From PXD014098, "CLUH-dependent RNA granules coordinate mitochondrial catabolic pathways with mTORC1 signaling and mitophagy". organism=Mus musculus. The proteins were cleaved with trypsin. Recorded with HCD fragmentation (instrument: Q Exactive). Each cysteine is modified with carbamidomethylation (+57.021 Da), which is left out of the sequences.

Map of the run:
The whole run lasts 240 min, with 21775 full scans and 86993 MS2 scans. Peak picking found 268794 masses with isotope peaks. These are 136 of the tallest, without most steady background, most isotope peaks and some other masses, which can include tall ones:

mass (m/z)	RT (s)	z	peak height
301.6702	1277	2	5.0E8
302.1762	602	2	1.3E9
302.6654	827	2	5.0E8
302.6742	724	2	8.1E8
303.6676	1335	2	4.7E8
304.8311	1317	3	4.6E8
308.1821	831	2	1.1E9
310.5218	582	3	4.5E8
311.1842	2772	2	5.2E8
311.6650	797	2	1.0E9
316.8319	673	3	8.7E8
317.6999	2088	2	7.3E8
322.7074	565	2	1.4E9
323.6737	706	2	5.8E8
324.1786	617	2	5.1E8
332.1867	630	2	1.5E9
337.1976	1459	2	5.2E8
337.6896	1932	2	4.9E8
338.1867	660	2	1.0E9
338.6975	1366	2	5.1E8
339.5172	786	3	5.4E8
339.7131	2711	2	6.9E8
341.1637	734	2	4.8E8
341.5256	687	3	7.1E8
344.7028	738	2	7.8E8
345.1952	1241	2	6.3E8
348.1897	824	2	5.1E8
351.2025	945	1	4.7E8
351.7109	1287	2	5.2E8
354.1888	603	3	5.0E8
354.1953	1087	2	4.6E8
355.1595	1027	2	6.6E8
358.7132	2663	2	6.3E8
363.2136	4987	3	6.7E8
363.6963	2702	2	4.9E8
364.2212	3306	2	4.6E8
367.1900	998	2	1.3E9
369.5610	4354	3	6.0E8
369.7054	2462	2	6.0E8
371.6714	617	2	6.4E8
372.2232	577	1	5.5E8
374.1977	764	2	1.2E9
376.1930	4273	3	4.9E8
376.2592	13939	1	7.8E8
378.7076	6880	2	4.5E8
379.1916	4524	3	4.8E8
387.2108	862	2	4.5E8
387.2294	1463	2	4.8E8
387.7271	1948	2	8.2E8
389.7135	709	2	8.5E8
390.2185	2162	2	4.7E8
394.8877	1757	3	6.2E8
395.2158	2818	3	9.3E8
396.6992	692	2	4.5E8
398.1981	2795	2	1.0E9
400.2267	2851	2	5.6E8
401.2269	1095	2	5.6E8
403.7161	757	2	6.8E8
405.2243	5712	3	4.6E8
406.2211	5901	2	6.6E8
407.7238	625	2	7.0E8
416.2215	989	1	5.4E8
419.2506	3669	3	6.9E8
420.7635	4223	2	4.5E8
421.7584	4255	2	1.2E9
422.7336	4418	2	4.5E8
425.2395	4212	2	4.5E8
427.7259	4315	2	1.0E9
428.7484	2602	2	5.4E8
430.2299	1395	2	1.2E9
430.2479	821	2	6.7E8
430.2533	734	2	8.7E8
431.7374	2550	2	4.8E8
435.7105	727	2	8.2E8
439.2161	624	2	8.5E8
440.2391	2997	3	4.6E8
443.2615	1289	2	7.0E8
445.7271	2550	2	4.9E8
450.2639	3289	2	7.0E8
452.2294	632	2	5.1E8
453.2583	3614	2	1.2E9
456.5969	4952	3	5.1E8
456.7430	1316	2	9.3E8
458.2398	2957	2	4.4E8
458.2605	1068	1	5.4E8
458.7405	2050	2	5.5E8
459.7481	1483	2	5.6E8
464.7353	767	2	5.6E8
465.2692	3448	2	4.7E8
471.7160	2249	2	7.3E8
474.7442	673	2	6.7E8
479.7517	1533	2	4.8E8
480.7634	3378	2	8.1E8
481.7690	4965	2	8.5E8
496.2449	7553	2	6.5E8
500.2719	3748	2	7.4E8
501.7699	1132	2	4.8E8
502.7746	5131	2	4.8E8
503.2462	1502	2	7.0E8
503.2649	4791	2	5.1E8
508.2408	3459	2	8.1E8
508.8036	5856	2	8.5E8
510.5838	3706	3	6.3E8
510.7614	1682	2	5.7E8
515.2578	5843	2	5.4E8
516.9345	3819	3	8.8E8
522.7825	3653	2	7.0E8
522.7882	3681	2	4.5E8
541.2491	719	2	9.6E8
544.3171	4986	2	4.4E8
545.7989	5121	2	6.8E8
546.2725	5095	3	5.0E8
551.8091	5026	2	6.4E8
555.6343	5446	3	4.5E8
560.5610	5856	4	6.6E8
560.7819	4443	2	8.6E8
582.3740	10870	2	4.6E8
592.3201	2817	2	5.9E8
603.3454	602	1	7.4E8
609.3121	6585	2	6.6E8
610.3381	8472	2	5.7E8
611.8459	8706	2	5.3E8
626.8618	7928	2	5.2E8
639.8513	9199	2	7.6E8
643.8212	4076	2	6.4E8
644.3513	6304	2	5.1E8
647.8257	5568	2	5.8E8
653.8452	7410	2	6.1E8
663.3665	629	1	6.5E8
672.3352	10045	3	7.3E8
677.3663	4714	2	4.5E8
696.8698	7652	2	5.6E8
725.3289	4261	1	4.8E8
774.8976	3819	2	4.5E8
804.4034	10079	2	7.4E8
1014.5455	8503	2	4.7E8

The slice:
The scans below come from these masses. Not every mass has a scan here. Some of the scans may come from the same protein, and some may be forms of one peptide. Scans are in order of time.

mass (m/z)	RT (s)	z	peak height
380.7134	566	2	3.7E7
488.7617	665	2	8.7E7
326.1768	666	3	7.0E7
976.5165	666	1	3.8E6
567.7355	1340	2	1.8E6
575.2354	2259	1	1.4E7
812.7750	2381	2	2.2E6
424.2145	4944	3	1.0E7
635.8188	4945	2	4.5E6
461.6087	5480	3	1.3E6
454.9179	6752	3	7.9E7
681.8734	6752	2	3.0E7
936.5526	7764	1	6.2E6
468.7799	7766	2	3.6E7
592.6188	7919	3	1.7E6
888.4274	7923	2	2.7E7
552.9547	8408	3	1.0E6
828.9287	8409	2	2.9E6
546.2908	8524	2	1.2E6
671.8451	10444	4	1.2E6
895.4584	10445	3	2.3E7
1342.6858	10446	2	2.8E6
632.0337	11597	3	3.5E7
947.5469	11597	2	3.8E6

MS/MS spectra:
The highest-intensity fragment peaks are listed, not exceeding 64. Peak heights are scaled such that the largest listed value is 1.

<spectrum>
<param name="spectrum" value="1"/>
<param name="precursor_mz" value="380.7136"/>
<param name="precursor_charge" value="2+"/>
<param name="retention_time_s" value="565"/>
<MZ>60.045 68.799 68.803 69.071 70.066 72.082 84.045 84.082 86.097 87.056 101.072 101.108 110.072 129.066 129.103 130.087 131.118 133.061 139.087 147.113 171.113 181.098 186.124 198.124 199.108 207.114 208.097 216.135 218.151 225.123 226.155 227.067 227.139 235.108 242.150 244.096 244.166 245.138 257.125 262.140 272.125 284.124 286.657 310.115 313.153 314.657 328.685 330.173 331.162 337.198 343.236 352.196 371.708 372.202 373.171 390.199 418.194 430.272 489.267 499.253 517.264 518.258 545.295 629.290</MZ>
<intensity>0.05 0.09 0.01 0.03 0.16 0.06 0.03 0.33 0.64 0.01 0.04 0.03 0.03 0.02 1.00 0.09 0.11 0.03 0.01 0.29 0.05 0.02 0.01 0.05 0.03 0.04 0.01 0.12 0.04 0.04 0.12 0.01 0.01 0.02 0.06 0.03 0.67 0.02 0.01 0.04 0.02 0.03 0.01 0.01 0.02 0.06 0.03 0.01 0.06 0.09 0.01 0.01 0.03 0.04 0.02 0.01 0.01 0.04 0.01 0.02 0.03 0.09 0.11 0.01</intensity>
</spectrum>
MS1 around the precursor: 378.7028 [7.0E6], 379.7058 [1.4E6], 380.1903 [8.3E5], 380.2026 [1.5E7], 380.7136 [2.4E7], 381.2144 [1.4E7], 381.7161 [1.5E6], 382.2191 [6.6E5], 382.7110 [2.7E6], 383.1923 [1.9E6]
Peak identities: y1 147.113, y2 244.166, y3 343.236, y5 545.295, y6++ 337.198, b2 216.135, b3 331.162, b4 418.194, b5 517.264, y1-H2O 129.103, y1-NH3 130.087, y2-H2O 226.155, y2-NH3 227.139, y6-NH3++ 328.685, b2-H2O 198.124, b2-NH3 199.108, b3-H2O 313.153, b5-H2O 499.253, a1 60.045, a4 390.199, a5 489.267, p-H2O++ 371.708, p-NH3++ 372.202, imm. P 70.066, imm. V 72.082, imm. K-NH3 84.082, imm. K 101.108
Best hit: SKDSVPK
How sure: secure
Protein: Alcohol dehydrogenase 1 (Adh1, P00329) (or a close relative)

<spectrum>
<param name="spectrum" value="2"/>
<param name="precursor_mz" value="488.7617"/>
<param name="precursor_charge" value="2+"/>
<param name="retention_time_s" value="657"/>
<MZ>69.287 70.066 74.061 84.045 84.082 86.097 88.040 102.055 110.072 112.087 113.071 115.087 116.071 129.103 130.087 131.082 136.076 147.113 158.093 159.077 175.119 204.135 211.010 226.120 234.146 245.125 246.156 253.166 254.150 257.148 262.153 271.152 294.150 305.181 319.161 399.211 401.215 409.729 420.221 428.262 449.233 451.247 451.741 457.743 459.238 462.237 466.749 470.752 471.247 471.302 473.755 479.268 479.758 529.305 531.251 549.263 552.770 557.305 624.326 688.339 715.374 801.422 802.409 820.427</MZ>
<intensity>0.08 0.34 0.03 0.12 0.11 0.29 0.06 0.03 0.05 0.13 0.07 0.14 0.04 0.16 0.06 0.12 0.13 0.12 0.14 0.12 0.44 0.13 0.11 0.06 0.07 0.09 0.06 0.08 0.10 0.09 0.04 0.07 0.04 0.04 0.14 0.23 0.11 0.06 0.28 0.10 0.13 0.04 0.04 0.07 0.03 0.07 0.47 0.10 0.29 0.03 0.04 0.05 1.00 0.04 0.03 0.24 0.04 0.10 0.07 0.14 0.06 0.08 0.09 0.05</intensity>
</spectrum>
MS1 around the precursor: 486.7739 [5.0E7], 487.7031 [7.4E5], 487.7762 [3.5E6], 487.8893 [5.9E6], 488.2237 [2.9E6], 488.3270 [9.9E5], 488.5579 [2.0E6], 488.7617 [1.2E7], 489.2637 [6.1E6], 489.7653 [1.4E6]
Peak identities: y1 175.119, y2 262.153, y4 420.221, y5 549.263, y7++ 409.729, b2 159.077, b4 428.262, b5 557.305, b7 715.374, b8 802.409, y1-NH3 158.093, y2-NH3 245.125, y5-H2O 531.251, y6-NH3 688.339, y7-NH3 801.422, y7-NH3++ 401.215, y8-H2O++ 451.247, y8-NH3++ 451.741, b3-H2O 254.150, a2 131.082, p-H2O++ 479.758, imm. T 74.061, imm. E-H2O 84.045, imm. L/I 86.097, imm. E 102.055, imm. R-NH3 112.087
Best hit: GTLREGTSR
How sure: secure
Protein: Alcohol dehydrogenase 1 (Adh1, P00329)

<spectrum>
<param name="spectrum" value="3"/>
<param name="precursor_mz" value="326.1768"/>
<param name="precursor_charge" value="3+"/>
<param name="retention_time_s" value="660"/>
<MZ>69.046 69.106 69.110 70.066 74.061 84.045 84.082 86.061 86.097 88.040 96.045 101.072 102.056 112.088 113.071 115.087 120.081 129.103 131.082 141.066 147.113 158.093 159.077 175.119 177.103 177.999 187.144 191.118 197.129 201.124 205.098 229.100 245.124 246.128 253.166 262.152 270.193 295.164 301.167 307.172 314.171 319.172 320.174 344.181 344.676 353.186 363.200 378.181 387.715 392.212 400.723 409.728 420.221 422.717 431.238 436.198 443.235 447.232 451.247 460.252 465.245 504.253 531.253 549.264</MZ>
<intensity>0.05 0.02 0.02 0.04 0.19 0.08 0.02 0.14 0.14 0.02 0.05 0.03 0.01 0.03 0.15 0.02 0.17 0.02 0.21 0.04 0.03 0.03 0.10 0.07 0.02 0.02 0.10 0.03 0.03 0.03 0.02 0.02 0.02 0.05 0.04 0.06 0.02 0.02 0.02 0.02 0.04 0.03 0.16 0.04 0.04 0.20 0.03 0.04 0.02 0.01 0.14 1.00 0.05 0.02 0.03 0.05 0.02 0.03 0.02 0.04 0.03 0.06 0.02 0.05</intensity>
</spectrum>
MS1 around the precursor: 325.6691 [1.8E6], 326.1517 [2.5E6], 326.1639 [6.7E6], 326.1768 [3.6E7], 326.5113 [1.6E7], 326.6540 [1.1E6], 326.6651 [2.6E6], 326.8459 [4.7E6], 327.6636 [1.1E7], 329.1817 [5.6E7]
Same neutral mass as scan 2, at another charge and at about the same time. Recurring here: scan 2's b2, y1, y2, y4, y5 and y7++.
Peak identities: y1 175.119, y2 262.152, y3 363.200, y4 420.221, y5 549.264, y6++ 353.186, y7++ 409.728, y8++ 460.252, y8+++ 307.172, b2 159.077, y1-NH3 158.093, y2-NH3 245.124, y5-H2O 531.253, y6-H2O++ 344.181, y6-NH3++ 344.676, y7-H2O++ 400.723, y8-H2O++ 451.247, b2-H2O 141.066, a2 131.082, p-H2O+++ 320.174, internal LR 270.193, imm. T 74.061, imm. E-H2O 84.045, imm. L/I 86.097, imm. E 102.056, imm. R-NH3 112.088
Best hit: GTLREGTSR
How sure: secure
Protein: Alcohol dehydrogenase 1 (Adh1, P00329)

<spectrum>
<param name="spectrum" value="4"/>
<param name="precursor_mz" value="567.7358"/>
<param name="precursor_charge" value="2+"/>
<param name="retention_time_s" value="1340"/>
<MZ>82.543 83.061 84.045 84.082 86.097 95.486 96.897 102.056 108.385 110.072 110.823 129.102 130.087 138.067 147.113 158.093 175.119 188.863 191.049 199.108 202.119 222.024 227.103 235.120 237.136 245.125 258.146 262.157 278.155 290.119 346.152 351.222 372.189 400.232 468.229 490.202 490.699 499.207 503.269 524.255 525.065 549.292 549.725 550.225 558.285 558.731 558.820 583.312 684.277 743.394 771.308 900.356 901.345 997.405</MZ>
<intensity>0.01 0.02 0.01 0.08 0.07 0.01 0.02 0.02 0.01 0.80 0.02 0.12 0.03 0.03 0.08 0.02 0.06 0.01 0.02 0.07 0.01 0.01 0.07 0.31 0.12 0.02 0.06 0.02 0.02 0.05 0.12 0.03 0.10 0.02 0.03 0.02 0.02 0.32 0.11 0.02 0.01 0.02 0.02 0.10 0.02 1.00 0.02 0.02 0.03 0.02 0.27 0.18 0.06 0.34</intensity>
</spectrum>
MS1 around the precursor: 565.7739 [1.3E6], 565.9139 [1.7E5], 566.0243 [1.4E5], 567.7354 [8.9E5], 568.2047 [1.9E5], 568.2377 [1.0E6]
Peak identities: y1 175.119, y5 684.277, y6 771.308, y7 900.356, y8 997.405, y8++ 499.207, b2 235.120, y1-NH3 158.093, y2-NH3 245.125, y8-H2O++ 490.202, b3-H2O 346.152, p-H2O++ 558.731, internal PE-CO 199.108, internal PE 227.103, imm. E-H2O 84.045, imm. E 102.056, imm. H 110.072, y8-H2O++ isotope 490.699
Best hit: HPESN[+0.9840]FCSR
How sure: probable
Protein: Alcohol dehydrogenase 1 (Adh1, P00329)

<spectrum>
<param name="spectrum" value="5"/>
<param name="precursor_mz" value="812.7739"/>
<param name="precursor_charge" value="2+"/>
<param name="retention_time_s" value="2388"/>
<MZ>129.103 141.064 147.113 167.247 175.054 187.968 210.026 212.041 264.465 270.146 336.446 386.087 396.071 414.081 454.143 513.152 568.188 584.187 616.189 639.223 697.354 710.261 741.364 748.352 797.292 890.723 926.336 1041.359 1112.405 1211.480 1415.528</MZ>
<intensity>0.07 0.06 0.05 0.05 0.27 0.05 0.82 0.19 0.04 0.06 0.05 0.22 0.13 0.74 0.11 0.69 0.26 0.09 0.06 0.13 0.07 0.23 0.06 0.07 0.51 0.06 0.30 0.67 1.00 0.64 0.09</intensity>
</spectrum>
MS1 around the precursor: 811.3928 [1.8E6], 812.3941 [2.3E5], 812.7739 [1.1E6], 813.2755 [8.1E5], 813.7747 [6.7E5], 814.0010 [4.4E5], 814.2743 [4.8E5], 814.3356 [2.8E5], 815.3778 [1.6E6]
Peak identities: none made
Best hit: unknown

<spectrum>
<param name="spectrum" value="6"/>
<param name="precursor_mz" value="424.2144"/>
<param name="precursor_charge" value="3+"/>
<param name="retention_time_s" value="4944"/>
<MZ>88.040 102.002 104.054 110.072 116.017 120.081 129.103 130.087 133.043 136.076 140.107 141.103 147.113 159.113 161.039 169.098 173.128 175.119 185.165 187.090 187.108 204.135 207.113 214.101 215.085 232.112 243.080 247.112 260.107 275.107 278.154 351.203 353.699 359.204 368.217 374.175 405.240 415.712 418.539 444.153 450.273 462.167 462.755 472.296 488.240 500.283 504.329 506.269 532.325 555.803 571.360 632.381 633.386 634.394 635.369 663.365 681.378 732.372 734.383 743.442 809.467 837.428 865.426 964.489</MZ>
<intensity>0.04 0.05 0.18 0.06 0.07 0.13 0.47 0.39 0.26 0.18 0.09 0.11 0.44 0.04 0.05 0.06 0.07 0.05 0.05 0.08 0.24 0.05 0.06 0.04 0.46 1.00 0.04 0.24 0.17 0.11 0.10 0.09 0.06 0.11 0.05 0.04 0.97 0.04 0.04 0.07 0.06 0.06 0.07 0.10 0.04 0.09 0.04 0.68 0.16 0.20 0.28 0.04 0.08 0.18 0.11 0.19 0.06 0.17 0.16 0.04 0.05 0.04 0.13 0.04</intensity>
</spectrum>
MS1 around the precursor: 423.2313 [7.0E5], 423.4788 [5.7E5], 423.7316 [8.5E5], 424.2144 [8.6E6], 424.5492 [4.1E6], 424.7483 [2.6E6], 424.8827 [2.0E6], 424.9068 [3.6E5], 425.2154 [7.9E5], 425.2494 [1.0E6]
Peak identities: y1 147.113, y2 278.154, y6 809.467, y6++ 405.240, y7++ 462.755, y8++ 506.269, y9++ 555.803, b2 260.107, b4 462.167, b7++ 415.712, y1-H2O 129.103, y1-NH3 130.087, b4-H2O 444.153, b8-H2O++ 488.240, a1 133.043, a2 232.112, p-NH3+++ 418.539, internal VS-CO 159.113, internal VS-H2O 169.098, internal VS 187.108, internal IRVY 532.325, imm. D 88.040, imm. M 104.054, imm. Y 136.076
Best hit: CVSDIRVYMK
How sure: secure
Protein: Lysosome-associated membrane glycoprotein 1 (Lamp1, P11438)

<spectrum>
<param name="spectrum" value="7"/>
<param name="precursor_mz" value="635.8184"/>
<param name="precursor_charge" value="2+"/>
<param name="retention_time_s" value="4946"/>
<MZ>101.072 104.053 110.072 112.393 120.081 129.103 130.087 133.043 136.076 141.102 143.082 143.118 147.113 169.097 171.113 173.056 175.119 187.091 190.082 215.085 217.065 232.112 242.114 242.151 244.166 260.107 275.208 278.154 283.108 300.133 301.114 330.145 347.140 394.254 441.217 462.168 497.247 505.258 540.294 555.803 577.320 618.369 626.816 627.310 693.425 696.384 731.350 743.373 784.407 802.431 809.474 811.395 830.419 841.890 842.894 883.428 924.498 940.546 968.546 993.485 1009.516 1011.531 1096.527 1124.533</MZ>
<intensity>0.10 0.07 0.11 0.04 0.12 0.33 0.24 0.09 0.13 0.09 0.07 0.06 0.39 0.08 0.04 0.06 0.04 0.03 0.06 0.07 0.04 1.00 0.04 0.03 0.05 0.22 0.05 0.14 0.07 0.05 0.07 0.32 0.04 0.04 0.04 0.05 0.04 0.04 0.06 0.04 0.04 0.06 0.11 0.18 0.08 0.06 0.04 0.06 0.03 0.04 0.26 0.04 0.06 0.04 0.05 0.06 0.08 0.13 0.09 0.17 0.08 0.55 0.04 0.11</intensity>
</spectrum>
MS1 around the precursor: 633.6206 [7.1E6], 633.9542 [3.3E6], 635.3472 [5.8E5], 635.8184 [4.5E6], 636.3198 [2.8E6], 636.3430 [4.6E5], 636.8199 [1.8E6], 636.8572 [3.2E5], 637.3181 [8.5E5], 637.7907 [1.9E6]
Same neutral mass as scan 6, at another charge and at about the same time. Shared peaks include that scan's b2, b4, y1, y2, y6 and y9++.
Peak identities: y1 147.113, y2 278.154, y3 441.217, y5 696.384, y6 809.474, y7 924.498, y8 1011.531, y9++ 555.803, b2 260.107, b3 347.140, b4 462.168, b6 731.350, b7 830.419, b8 993.485, b8++ 497.247, b9 1124.533, y1-H2O 129.103, y1-NH3 130.087, a1 133.043, a2 232.112, a7 802.431, a9 1096.527, p-H2O++ 626.816, p-NH3++ 627.310, imm. M 104.053, imm. Y 136.076
Best hit: CVSDIRVYMK
How sure: secure
Protein: Lysosome-associated membrane glycoprotein 1 (Lamp1, P11438)

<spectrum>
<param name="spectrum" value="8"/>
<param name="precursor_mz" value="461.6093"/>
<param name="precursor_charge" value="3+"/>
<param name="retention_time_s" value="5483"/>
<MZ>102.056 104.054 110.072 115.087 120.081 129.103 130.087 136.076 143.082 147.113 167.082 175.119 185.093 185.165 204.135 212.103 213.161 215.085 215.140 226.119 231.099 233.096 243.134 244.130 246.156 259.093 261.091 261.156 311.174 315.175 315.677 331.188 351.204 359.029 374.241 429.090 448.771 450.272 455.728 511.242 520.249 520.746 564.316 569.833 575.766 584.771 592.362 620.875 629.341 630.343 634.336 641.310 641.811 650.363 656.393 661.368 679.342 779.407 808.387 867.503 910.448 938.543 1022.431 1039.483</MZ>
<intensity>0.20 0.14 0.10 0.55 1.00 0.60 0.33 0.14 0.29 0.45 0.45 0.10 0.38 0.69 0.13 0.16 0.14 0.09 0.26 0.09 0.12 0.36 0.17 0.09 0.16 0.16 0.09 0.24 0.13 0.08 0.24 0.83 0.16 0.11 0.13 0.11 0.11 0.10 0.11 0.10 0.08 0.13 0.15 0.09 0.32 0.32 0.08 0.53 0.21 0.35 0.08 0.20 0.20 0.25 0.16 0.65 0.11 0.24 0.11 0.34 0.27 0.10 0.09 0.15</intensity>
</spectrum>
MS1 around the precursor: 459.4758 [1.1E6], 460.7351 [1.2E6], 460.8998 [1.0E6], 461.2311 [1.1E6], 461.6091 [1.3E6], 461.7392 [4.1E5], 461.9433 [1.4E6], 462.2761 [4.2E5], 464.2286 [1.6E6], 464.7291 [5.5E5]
Peak identities: y1 147.113, y2 261.156, y3 374.241, y11++ 592.362, y12++ 620.875, y13++ 656.393, b2 143.082, y1-H2O 129.103, y1-NH3 130.087, y2-NH3 244.130, a2 115.087
Best hit: AAGAARIIAVDINK
How sure: probable
Protein: Alcohol dehydrogenase 1 (Adh1, P00329)

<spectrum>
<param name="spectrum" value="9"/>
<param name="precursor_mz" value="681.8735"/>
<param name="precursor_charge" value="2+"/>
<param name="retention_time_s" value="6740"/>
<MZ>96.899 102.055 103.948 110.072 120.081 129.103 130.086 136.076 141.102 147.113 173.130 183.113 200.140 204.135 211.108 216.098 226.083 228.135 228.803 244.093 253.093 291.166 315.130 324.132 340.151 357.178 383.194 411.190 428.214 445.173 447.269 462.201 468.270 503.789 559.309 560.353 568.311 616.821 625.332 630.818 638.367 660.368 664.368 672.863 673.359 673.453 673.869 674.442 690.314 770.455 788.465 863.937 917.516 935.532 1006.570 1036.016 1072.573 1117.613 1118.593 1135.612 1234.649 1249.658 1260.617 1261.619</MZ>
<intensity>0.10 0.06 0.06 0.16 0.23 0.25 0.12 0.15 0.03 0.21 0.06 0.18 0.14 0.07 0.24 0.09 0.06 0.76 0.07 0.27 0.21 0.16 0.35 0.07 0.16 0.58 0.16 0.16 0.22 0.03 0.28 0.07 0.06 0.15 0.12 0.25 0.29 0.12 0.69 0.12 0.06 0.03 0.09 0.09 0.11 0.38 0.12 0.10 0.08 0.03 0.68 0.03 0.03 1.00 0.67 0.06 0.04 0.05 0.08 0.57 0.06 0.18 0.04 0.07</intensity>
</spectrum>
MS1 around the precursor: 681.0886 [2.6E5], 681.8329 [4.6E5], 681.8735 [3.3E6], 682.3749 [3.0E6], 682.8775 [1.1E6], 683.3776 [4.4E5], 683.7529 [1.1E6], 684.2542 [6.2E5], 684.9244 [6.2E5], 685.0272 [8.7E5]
Peak identities: y1 147.113, y2 204.135, y3 291.166, y4 447.269, y5 560.353, y7 788.465, y8 935.532, y8++ 468.270, y9 1006.570, y9++ 503.789, y10 1135.612, y10++ 568.311, y11 1249.658, y11++ 625.332, b2 228.135, b3 357.178, b4 428.214, b6 690.314, b9 1072.573, y1-H2O 129.103, y1-NH3 130.086, y7-H2O 770.455, y8-H2O 917.516, y10-NH3 1118.593, y10-H2O++ 559.309, y11-NH3++ 616.821, b2-NH3 211.108, b3-NH3 340.151, b4-NH3 411.190, a2 200.140, p-H2O++ 672.863, p-NH3++ 673.359, internal NE-CO 216.098, internal NE-H2O 226.083, internal NE 244.093, internal NEA 315.130, internal NEAF 462.201, imm. E 102.055, imm. F 120.081
Best hit: INEAFDLLRSGK
How sure: secure
Protein: Alcohol dehydrogenase 1 (Adh1, P00329)

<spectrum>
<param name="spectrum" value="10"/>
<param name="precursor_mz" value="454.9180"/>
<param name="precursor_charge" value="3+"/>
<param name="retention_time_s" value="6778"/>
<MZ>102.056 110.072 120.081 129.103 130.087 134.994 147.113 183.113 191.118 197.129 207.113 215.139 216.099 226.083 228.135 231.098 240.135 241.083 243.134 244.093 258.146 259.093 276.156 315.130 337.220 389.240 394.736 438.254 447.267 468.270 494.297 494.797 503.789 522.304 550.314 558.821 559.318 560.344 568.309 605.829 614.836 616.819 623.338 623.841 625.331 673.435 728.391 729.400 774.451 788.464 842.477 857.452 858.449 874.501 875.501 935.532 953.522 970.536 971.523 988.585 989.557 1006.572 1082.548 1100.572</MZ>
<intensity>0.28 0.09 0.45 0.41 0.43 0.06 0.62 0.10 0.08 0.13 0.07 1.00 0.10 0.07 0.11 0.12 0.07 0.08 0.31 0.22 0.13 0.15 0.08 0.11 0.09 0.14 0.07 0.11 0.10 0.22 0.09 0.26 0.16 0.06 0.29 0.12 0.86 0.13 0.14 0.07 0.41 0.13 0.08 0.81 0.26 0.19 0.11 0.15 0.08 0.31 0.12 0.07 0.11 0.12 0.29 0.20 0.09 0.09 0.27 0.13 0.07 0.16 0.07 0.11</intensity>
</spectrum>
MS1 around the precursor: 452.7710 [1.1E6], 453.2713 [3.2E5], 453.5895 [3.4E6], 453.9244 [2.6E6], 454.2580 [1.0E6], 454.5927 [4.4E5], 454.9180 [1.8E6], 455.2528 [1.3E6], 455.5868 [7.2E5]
The same neutral mass as scan 9, in a different charge state. Shared peaks include that scan's y4, y7, y8, y8++, y9, y9++, y10++ and y11++.
Peak identities: y1 147.113, y4 447.267, y6 673.435, y6++ 337.220, y7 788.464, y7++ 394.736, y8 935.532, y8++ 468.270, y9 1006.572, y9++ 503.789, y10++ 568.309, y11++ 625.331, b2 228.135, y1-H2O 129.103, y1-NH3 130.087, y11-NH3++ 616.819, internal NEA 315.130, imm. E 102.056, imm. F 120.081
Best hit: INEAFDLLRSGK
How sure: secure
Protein: Alcohol dehydrogenase 1 (Adh1, P00329)

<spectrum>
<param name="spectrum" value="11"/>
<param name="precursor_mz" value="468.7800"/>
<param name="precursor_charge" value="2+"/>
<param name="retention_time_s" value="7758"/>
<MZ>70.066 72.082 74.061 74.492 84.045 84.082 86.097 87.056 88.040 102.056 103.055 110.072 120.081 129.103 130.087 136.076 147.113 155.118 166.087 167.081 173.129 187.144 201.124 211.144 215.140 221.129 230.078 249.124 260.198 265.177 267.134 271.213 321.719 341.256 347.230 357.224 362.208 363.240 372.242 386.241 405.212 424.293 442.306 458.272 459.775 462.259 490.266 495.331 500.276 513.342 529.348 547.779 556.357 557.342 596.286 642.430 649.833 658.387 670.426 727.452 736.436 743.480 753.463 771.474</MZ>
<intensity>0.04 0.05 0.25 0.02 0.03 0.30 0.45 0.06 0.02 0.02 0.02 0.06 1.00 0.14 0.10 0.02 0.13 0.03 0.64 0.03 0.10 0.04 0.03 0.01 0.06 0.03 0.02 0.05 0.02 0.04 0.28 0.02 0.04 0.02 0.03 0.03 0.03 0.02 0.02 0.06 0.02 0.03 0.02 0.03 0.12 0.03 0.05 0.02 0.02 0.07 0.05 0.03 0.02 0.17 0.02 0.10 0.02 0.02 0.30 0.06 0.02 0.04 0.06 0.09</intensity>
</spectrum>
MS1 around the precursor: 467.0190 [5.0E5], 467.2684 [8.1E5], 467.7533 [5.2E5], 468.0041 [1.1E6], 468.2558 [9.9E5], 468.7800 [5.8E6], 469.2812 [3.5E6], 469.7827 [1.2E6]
Peak identities: y1 166.087, y2 267.134, y6 736.436, b2 201.124, b3 357.224, b4 458.272, b5 557.342, b6 670.426, b7 771.474, b7++ 386.241, y2-H2O 249.124, y3-H2O 362.208, b4-NH3++ 221.129, b7-H2O 753.463, a2 173.129, a5 529.348, a6 642.430, a7 743.480, p-H2O++ 459.775, internal LT-CO 187.144, internal LT 215.140, imm. V 72.082, imm. T 74.061, imm. L/I 86.097, imm. F 120.081
Best hit: SIRTVLTF
How sure: secure
Protein: Alcohol dehydrogenase 1 (Adh1, P00329) (or a close relative)

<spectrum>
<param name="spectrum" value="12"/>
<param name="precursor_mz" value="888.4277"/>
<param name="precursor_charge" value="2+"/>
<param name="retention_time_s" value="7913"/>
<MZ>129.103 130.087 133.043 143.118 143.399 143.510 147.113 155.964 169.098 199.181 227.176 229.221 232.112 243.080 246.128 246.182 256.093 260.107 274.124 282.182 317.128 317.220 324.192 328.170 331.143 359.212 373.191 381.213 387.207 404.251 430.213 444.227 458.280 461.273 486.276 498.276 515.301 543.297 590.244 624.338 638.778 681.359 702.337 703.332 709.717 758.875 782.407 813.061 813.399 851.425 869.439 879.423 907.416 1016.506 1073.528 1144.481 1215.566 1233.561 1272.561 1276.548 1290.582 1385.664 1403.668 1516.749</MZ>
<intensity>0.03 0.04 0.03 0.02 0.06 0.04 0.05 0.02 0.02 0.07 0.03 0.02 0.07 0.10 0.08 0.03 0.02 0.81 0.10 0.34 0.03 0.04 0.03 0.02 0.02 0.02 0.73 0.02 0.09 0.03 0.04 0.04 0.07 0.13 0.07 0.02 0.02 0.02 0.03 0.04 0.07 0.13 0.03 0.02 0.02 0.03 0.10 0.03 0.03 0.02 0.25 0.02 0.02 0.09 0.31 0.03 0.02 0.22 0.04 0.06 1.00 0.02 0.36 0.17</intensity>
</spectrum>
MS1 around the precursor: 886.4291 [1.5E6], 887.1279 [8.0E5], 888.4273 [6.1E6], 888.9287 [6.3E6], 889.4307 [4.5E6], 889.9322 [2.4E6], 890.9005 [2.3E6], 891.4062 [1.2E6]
Peak identities: y1 147.113, y2 246.182, y3 317.220, y4 404.251, y5 461.273, y6 624.338, y7 681.359, y8 782.407, y9 869.439, y10 1016.506, y11 1073.528, y12 1233.561, y13 1290.582, y14 1403.668, y14++ 702.337, y15 1516.749, y15++ 758.875, b2 260.107, b3 373.191, b4 486.276, b5 543.297, b6 703.332, b8 907.416, y1-H2O 129.103, y1-NH3 130.087, y9-H2O 851.425, y13-H2O 1272.561, y14-H2O 1385.664, a2 232.112, a4 458.280, a5 515.301, p-H2O++ 879.423, internal LI-CO 199.181, internal LI 227.176, internal CL-CO 246.128, internal CL 274.124, internal IGC 331.143, internal CLI 387.207, internal CLIG 444.227, imm. C(cam) 133.043
Best hit: VCLIGCGFSTGYGSAVK
How sure: secure
Protein: Alcohol dehydrogenase 1 (Adh1, P00329)

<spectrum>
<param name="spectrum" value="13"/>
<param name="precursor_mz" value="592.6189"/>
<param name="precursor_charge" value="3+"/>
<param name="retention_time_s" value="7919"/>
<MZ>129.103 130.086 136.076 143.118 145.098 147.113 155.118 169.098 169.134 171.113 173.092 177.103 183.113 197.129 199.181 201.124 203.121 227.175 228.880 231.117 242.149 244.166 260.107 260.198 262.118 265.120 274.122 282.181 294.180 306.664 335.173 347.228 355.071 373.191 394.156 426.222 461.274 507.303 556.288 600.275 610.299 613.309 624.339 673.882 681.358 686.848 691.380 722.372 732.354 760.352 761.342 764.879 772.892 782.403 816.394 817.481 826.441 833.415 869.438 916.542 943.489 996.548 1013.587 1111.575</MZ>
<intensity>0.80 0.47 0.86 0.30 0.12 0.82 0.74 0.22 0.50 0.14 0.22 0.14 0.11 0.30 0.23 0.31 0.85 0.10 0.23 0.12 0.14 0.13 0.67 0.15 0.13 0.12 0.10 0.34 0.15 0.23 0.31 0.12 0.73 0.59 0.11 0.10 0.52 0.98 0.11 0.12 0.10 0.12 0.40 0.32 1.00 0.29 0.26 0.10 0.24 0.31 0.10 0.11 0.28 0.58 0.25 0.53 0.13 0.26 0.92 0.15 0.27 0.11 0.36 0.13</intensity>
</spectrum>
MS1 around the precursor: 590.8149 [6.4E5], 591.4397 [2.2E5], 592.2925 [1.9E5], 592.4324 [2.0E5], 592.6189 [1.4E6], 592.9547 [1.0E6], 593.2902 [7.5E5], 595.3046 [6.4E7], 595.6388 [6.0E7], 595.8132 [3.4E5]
The same neutral mass as scan 12, in a different charge state and at about the same time. Shared peaks include that scan's b2, b3, y1, y5, y6, y7, y8 and y9.
Peak identities: y1 147.113, y5 461.274, y6 624.339, y7 681.358, y8 782.403, y9 869.438, b2 260.107, b3 373.191, b7 760.352, y1-H2O 129.103, y1-NH3 130.086, a7 732.354, imm. Y 136.076
Best hit: VCLIGCGFSTGYGSAVK
How sure: secure
Protein: Alcohol dehydrogenase 1 (Adh1, P00329)

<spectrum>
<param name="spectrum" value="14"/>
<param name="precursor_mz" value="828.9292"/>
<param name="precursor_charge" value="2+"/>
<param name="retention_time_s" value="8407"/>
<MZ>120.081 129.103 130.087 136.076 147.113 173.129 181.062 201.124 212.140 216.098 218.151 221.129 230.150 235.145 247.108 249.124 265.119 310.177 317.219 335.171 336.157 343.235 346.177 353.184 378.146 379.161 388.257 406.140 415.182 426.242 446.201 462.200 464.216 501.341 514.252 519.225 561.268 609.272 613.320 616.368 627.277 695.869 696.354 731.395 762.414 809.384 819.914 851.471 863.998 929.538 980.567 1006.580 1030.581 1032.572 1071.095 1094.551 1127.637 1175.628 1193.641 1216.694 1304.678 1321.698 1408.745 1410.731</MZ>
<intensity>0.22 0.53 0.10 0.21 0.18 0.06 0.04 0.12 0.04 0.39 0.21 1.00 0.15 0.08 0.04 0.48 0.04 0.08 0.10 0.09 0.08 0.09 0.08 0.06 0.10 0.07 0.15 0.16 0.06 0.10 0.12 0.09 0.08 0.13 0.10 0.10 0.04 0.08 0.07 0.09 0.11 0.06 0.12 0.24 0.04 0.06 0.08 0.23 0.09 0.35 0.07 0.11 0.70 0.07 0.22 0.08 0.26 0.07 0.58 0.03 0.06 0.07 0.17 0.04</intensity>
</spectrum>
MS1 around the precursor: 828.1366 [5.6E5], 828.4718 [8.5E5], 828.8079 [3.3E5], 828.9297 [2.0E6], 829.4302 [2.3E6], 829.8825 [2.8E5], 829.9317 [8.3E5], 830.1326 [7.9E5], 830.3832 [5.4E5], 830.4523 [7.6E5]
Peak identities: y1 147.113, y2 218.151, y3 317.219, y4 388.257, y5 501.341, y6 616.368, y7 731.395, y9 929.538, y10 1030.581, y11 1193.641, y12 1321.698, y13 1408.745, b2 249.124, b3 336.157, b4 464.216, b5 627.277, y1-H2O 129.103, y1-NH3 130.087, y2-NH3 201.124, y11-H2O 1175.628, y12-NH3 1304.678, y13-H2O++ 695.869, y13-NH3++ 696.354, b4-H2O 446.201, b5-H2O 609.272, b7-H2O 809.384, a2 221.129, internal SQ 216.098, internal YT-H2O 247.108, internal YT 265.119, internal SQY 379.161, internal DDIA 415.182, imm. F 120.081, imm. Y 136.076
Best hit: TFSQYTVVDDIAVAK
How sure: secure
Protein: Alcohol dehydrogenase 1 (Adh1, P00329)

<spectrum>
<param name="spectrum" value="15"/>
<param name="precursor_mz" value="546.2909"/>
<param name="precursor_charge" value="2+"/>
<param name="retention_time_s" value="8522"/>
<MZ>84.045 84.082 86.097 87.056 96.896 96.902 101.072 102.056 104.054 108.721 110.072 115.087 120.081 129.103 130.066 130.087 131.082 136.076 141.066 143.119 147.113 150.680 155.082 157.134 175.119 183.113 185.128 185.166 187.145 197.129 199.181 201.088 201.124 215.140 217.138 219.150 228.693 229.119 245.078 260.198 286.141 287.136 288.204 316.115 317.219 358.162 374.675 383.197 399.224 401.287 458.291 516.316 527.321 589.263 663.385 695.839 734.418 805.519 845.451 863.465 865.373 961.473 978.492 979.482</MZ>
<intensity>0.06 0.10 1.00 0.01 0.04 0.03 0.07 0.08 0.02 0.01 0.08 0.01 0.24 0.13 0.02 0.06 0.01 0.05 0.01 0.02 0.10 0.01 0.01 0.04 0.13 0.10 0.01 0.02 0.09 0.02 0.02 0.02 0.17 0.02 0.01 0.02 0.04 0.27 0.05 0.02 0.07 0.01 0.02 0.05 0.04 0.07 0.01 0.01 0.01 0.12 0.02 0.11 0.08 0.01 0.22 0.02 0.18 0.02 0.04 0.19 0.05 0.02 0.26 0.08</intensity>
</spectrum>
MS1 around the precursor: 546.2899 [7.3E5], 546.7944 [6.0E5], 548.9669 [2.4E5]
Peak identities: y1 175.119, y2 288.204, y3 401.287, y4 516.316, y5 663.385, y6 734.418, y7 863.465, y8 978.492, b2 229.119, b3 358.162, y7-H2O 845.451, y8-NH3 961.473, a2 201.124, internal EA 201.088, internal N[+0.9840]E 245.078, internal N[+0.9840]EA 316.115, imm. E-H2O 84.045, imm. L/I 86.097, imm. E 102.056, imm. F 120.081
Best hit: IN[+0.9840]EAFDLLR
How sure: secure
Protein: Alcohol dehydrogenase 1 (Adh1, P00329)

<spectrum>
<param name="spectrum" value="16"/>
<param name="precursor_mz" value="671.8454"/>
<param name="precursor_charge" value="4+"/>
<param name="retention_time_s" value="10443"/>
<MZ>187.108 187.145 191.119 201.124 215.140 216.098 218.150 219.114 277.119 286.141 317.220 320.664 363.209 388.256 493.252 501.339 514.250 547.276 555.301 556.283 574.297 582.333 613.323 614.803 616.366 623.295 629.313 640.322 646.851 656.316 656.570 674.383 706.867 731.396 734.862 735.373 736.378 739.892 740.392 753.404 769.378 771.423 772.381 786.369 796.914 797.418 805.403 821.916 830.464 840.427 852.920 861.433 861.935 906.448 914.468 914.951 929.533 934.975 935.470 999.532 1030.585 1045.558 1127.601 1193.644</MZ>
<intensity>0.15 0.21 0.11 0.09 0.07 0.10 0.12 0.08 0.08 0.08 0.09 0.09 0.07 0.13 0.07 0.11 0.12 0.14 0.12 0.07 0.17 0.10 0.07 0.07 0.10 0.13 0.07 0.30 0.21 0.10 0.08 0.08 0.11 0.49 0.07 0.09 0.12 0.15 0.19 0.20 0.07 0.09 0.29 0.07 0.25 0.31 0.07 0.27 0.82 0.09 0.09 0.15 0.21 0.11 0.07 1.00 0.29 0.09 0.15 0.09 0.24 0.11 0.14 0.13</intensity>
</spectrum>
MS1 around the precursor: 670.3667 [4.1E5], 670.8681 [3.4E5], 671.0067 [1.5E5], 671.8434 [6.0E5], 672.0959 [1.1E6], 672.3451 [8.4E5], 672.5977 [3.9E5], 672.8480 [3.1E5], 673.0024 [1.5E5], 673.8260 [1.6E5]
Against scan 14, this peptide measures about 1027.51 Da heavier. The peaks in common include scan 14's y3, y4, y5, y6, y7, y9, y10 and y11.
Peak identities: y2 218.150, y3 317.220, y4 388.256, y5 501.339, y6 616.366, y7 731.396, y8 830.464, y9 929.533, y10 1030.585, y11 1193.644, b4 493.252, b5 640.322, b5++ 320.664, b6 753.404, y2-NH3 201.124, b5-NH3 623.295, b6-NH3 736.378, b10-H2O++ 556.283
Best hit: QIHNFISTSTFSQYTVVDDIAVAK
How sure: secure
Protein: Alcohol dehydrogenase 1 (Adh1, P00329)

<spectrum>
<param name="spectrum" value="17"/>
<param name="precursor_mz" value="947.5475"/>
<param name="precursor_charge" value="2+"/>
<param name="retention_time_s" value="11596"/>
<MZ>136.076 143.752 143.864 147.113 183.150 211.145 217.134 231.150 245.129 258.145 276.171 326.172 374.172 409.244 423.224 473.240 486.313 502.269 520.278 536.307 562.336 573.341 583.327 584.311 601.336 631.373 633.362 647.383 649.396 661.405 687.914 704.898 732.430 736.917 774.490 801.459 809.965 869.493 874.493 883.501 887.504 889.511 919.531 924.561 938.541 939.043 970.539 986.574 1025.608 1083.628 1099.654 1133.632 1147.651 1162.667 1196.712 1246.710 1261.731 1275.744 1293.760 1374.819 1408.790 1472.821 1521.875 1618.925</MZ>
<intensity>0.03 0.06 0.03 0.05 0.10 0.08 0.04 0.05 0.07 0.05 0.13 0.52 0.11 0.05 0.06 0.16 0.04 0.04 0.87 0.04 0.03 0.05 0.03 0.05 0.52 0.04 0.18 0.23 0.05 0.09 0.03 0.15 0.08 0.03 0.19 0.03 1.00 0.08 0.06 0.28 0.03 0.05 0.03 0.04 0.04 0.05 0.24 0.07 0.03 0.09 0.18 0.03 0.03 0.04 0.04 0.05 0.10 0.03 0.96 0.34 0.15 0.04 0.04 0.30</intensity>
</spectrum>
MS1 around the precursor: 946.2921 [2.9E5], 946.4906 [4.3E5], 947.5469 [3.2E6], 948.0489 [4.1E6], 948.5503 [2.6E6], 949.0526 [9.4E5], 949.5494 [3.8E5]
Peak identities: y1 147.113, y3 423.224, y4 520.278, y5 633.362, y6 732.430, y7 869.493, y8 970.539, y9 1083.628, y10 1196.712, y11 1293.760, y11++ 647.383, y12 1408.790, y12++ 704.898, y13 1521.875, y15++ 883.501, b2 276.171, b4 486.313, b5 601.336, b8 924.561, b9 1025.608, b10 1162.667, b11 1261.731, b11++ 631.373, b12 1374.819, b12++ 687.914, b14 1618.925, b14++ 809.965, b15++ 874.493, y2-H2O 258.145, y4-H2O 502.269, y11-H2O 1275.744, b5-H2O 583.327, b5-NH3 584.311, b14-NH3++ 801.459, a5 573.341, p-H2O++ 938.541, p-NH3++ 939.043, internal PL-CO 183.150, internal PL 211.145, internal FP-CO 217.134, internal FP 245.129, internal PLD 326.172, internal PFE 374.172, internal FPLD 473.240, internal PLDPL 536.307, internal PLITH 562.336, internal PLDPLI 649.396, internal PLITHV 661.405
Best hit: KFPLDPLITHVLPFEK
How sure: secure
Protein: Alcohol dehydrogenase 1 (Adh1, P00329)

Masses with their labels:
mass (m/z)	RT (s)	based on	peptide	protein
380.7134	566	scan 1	SKDSVPK	Adh1 (or a close relative)
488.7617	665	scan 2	GTLREGTSR	Adh1
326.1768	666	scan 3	GTLREGTSR	Adh1
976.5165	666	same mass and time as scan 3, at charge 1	GTLREGTSR	Adh1
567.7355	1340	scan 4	HPESN[+0.9840]FCSR	Adh1
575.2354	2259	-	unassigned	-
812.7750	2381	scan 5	unassigned	-
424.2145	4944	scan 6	CVSDIRVYMK	Lamp1
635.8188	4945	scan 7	CVSDIRVYMK	Lamp1
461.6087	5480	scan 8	AAGAARIIAVDINK	Adh1
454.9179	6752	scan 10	INEAFDLLRSGK	Adh1
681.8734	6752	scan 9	INEAFDLLRSGK	Adh1
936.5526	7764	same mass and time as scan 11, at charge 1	SIRTVLTF	Adh1 (or a close relative)
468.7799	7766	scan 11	SIRTVLTF	Adh1 (or a close relative)
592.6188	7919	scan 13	VCLIGCGFSTGYGSAVK	Adh1
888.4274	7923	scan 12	VCLIGCGFSTGYGSAVK	Adh1
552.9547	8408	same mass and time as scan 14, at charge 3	TFSQYTVVDDIAVAK	Adh1
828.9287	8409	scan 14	TFSQYTVVDDIAVAK	Adh1
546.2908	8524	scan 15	IN[+0.9840]EAFDLLR	Adh1
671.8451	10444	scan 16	QIHNFISTSTFSQYTVVDDIAVAK	Adh1
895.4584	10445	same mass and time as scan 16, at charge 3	QIHNFISTSTFSQYTVVDDIAVAK	Adh1
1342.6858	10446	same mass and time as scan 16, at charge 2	QIHNFISTSTFSQYTVVDDIAVAK	Adh1
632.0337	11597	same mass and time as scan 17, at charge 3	KFPLDPLITHVLPFEK	Adh1
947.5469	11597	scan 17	KFPLDPLITHVLPFEK	Adh1

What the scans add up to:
- Scans 1, 2, 3, 4, 8, 9, 10, 11, 12, 13, 14, 15, 16 and 17: 11 peptides of Alcohol dehydrogenase 1 (Adh1, P00329). These scans cover residues 106-114, 122-130, 137-160, 170-186, 214-227, 325-331 and 340-375 of its 375 residues. 2 of the peptides could also come from a close relative.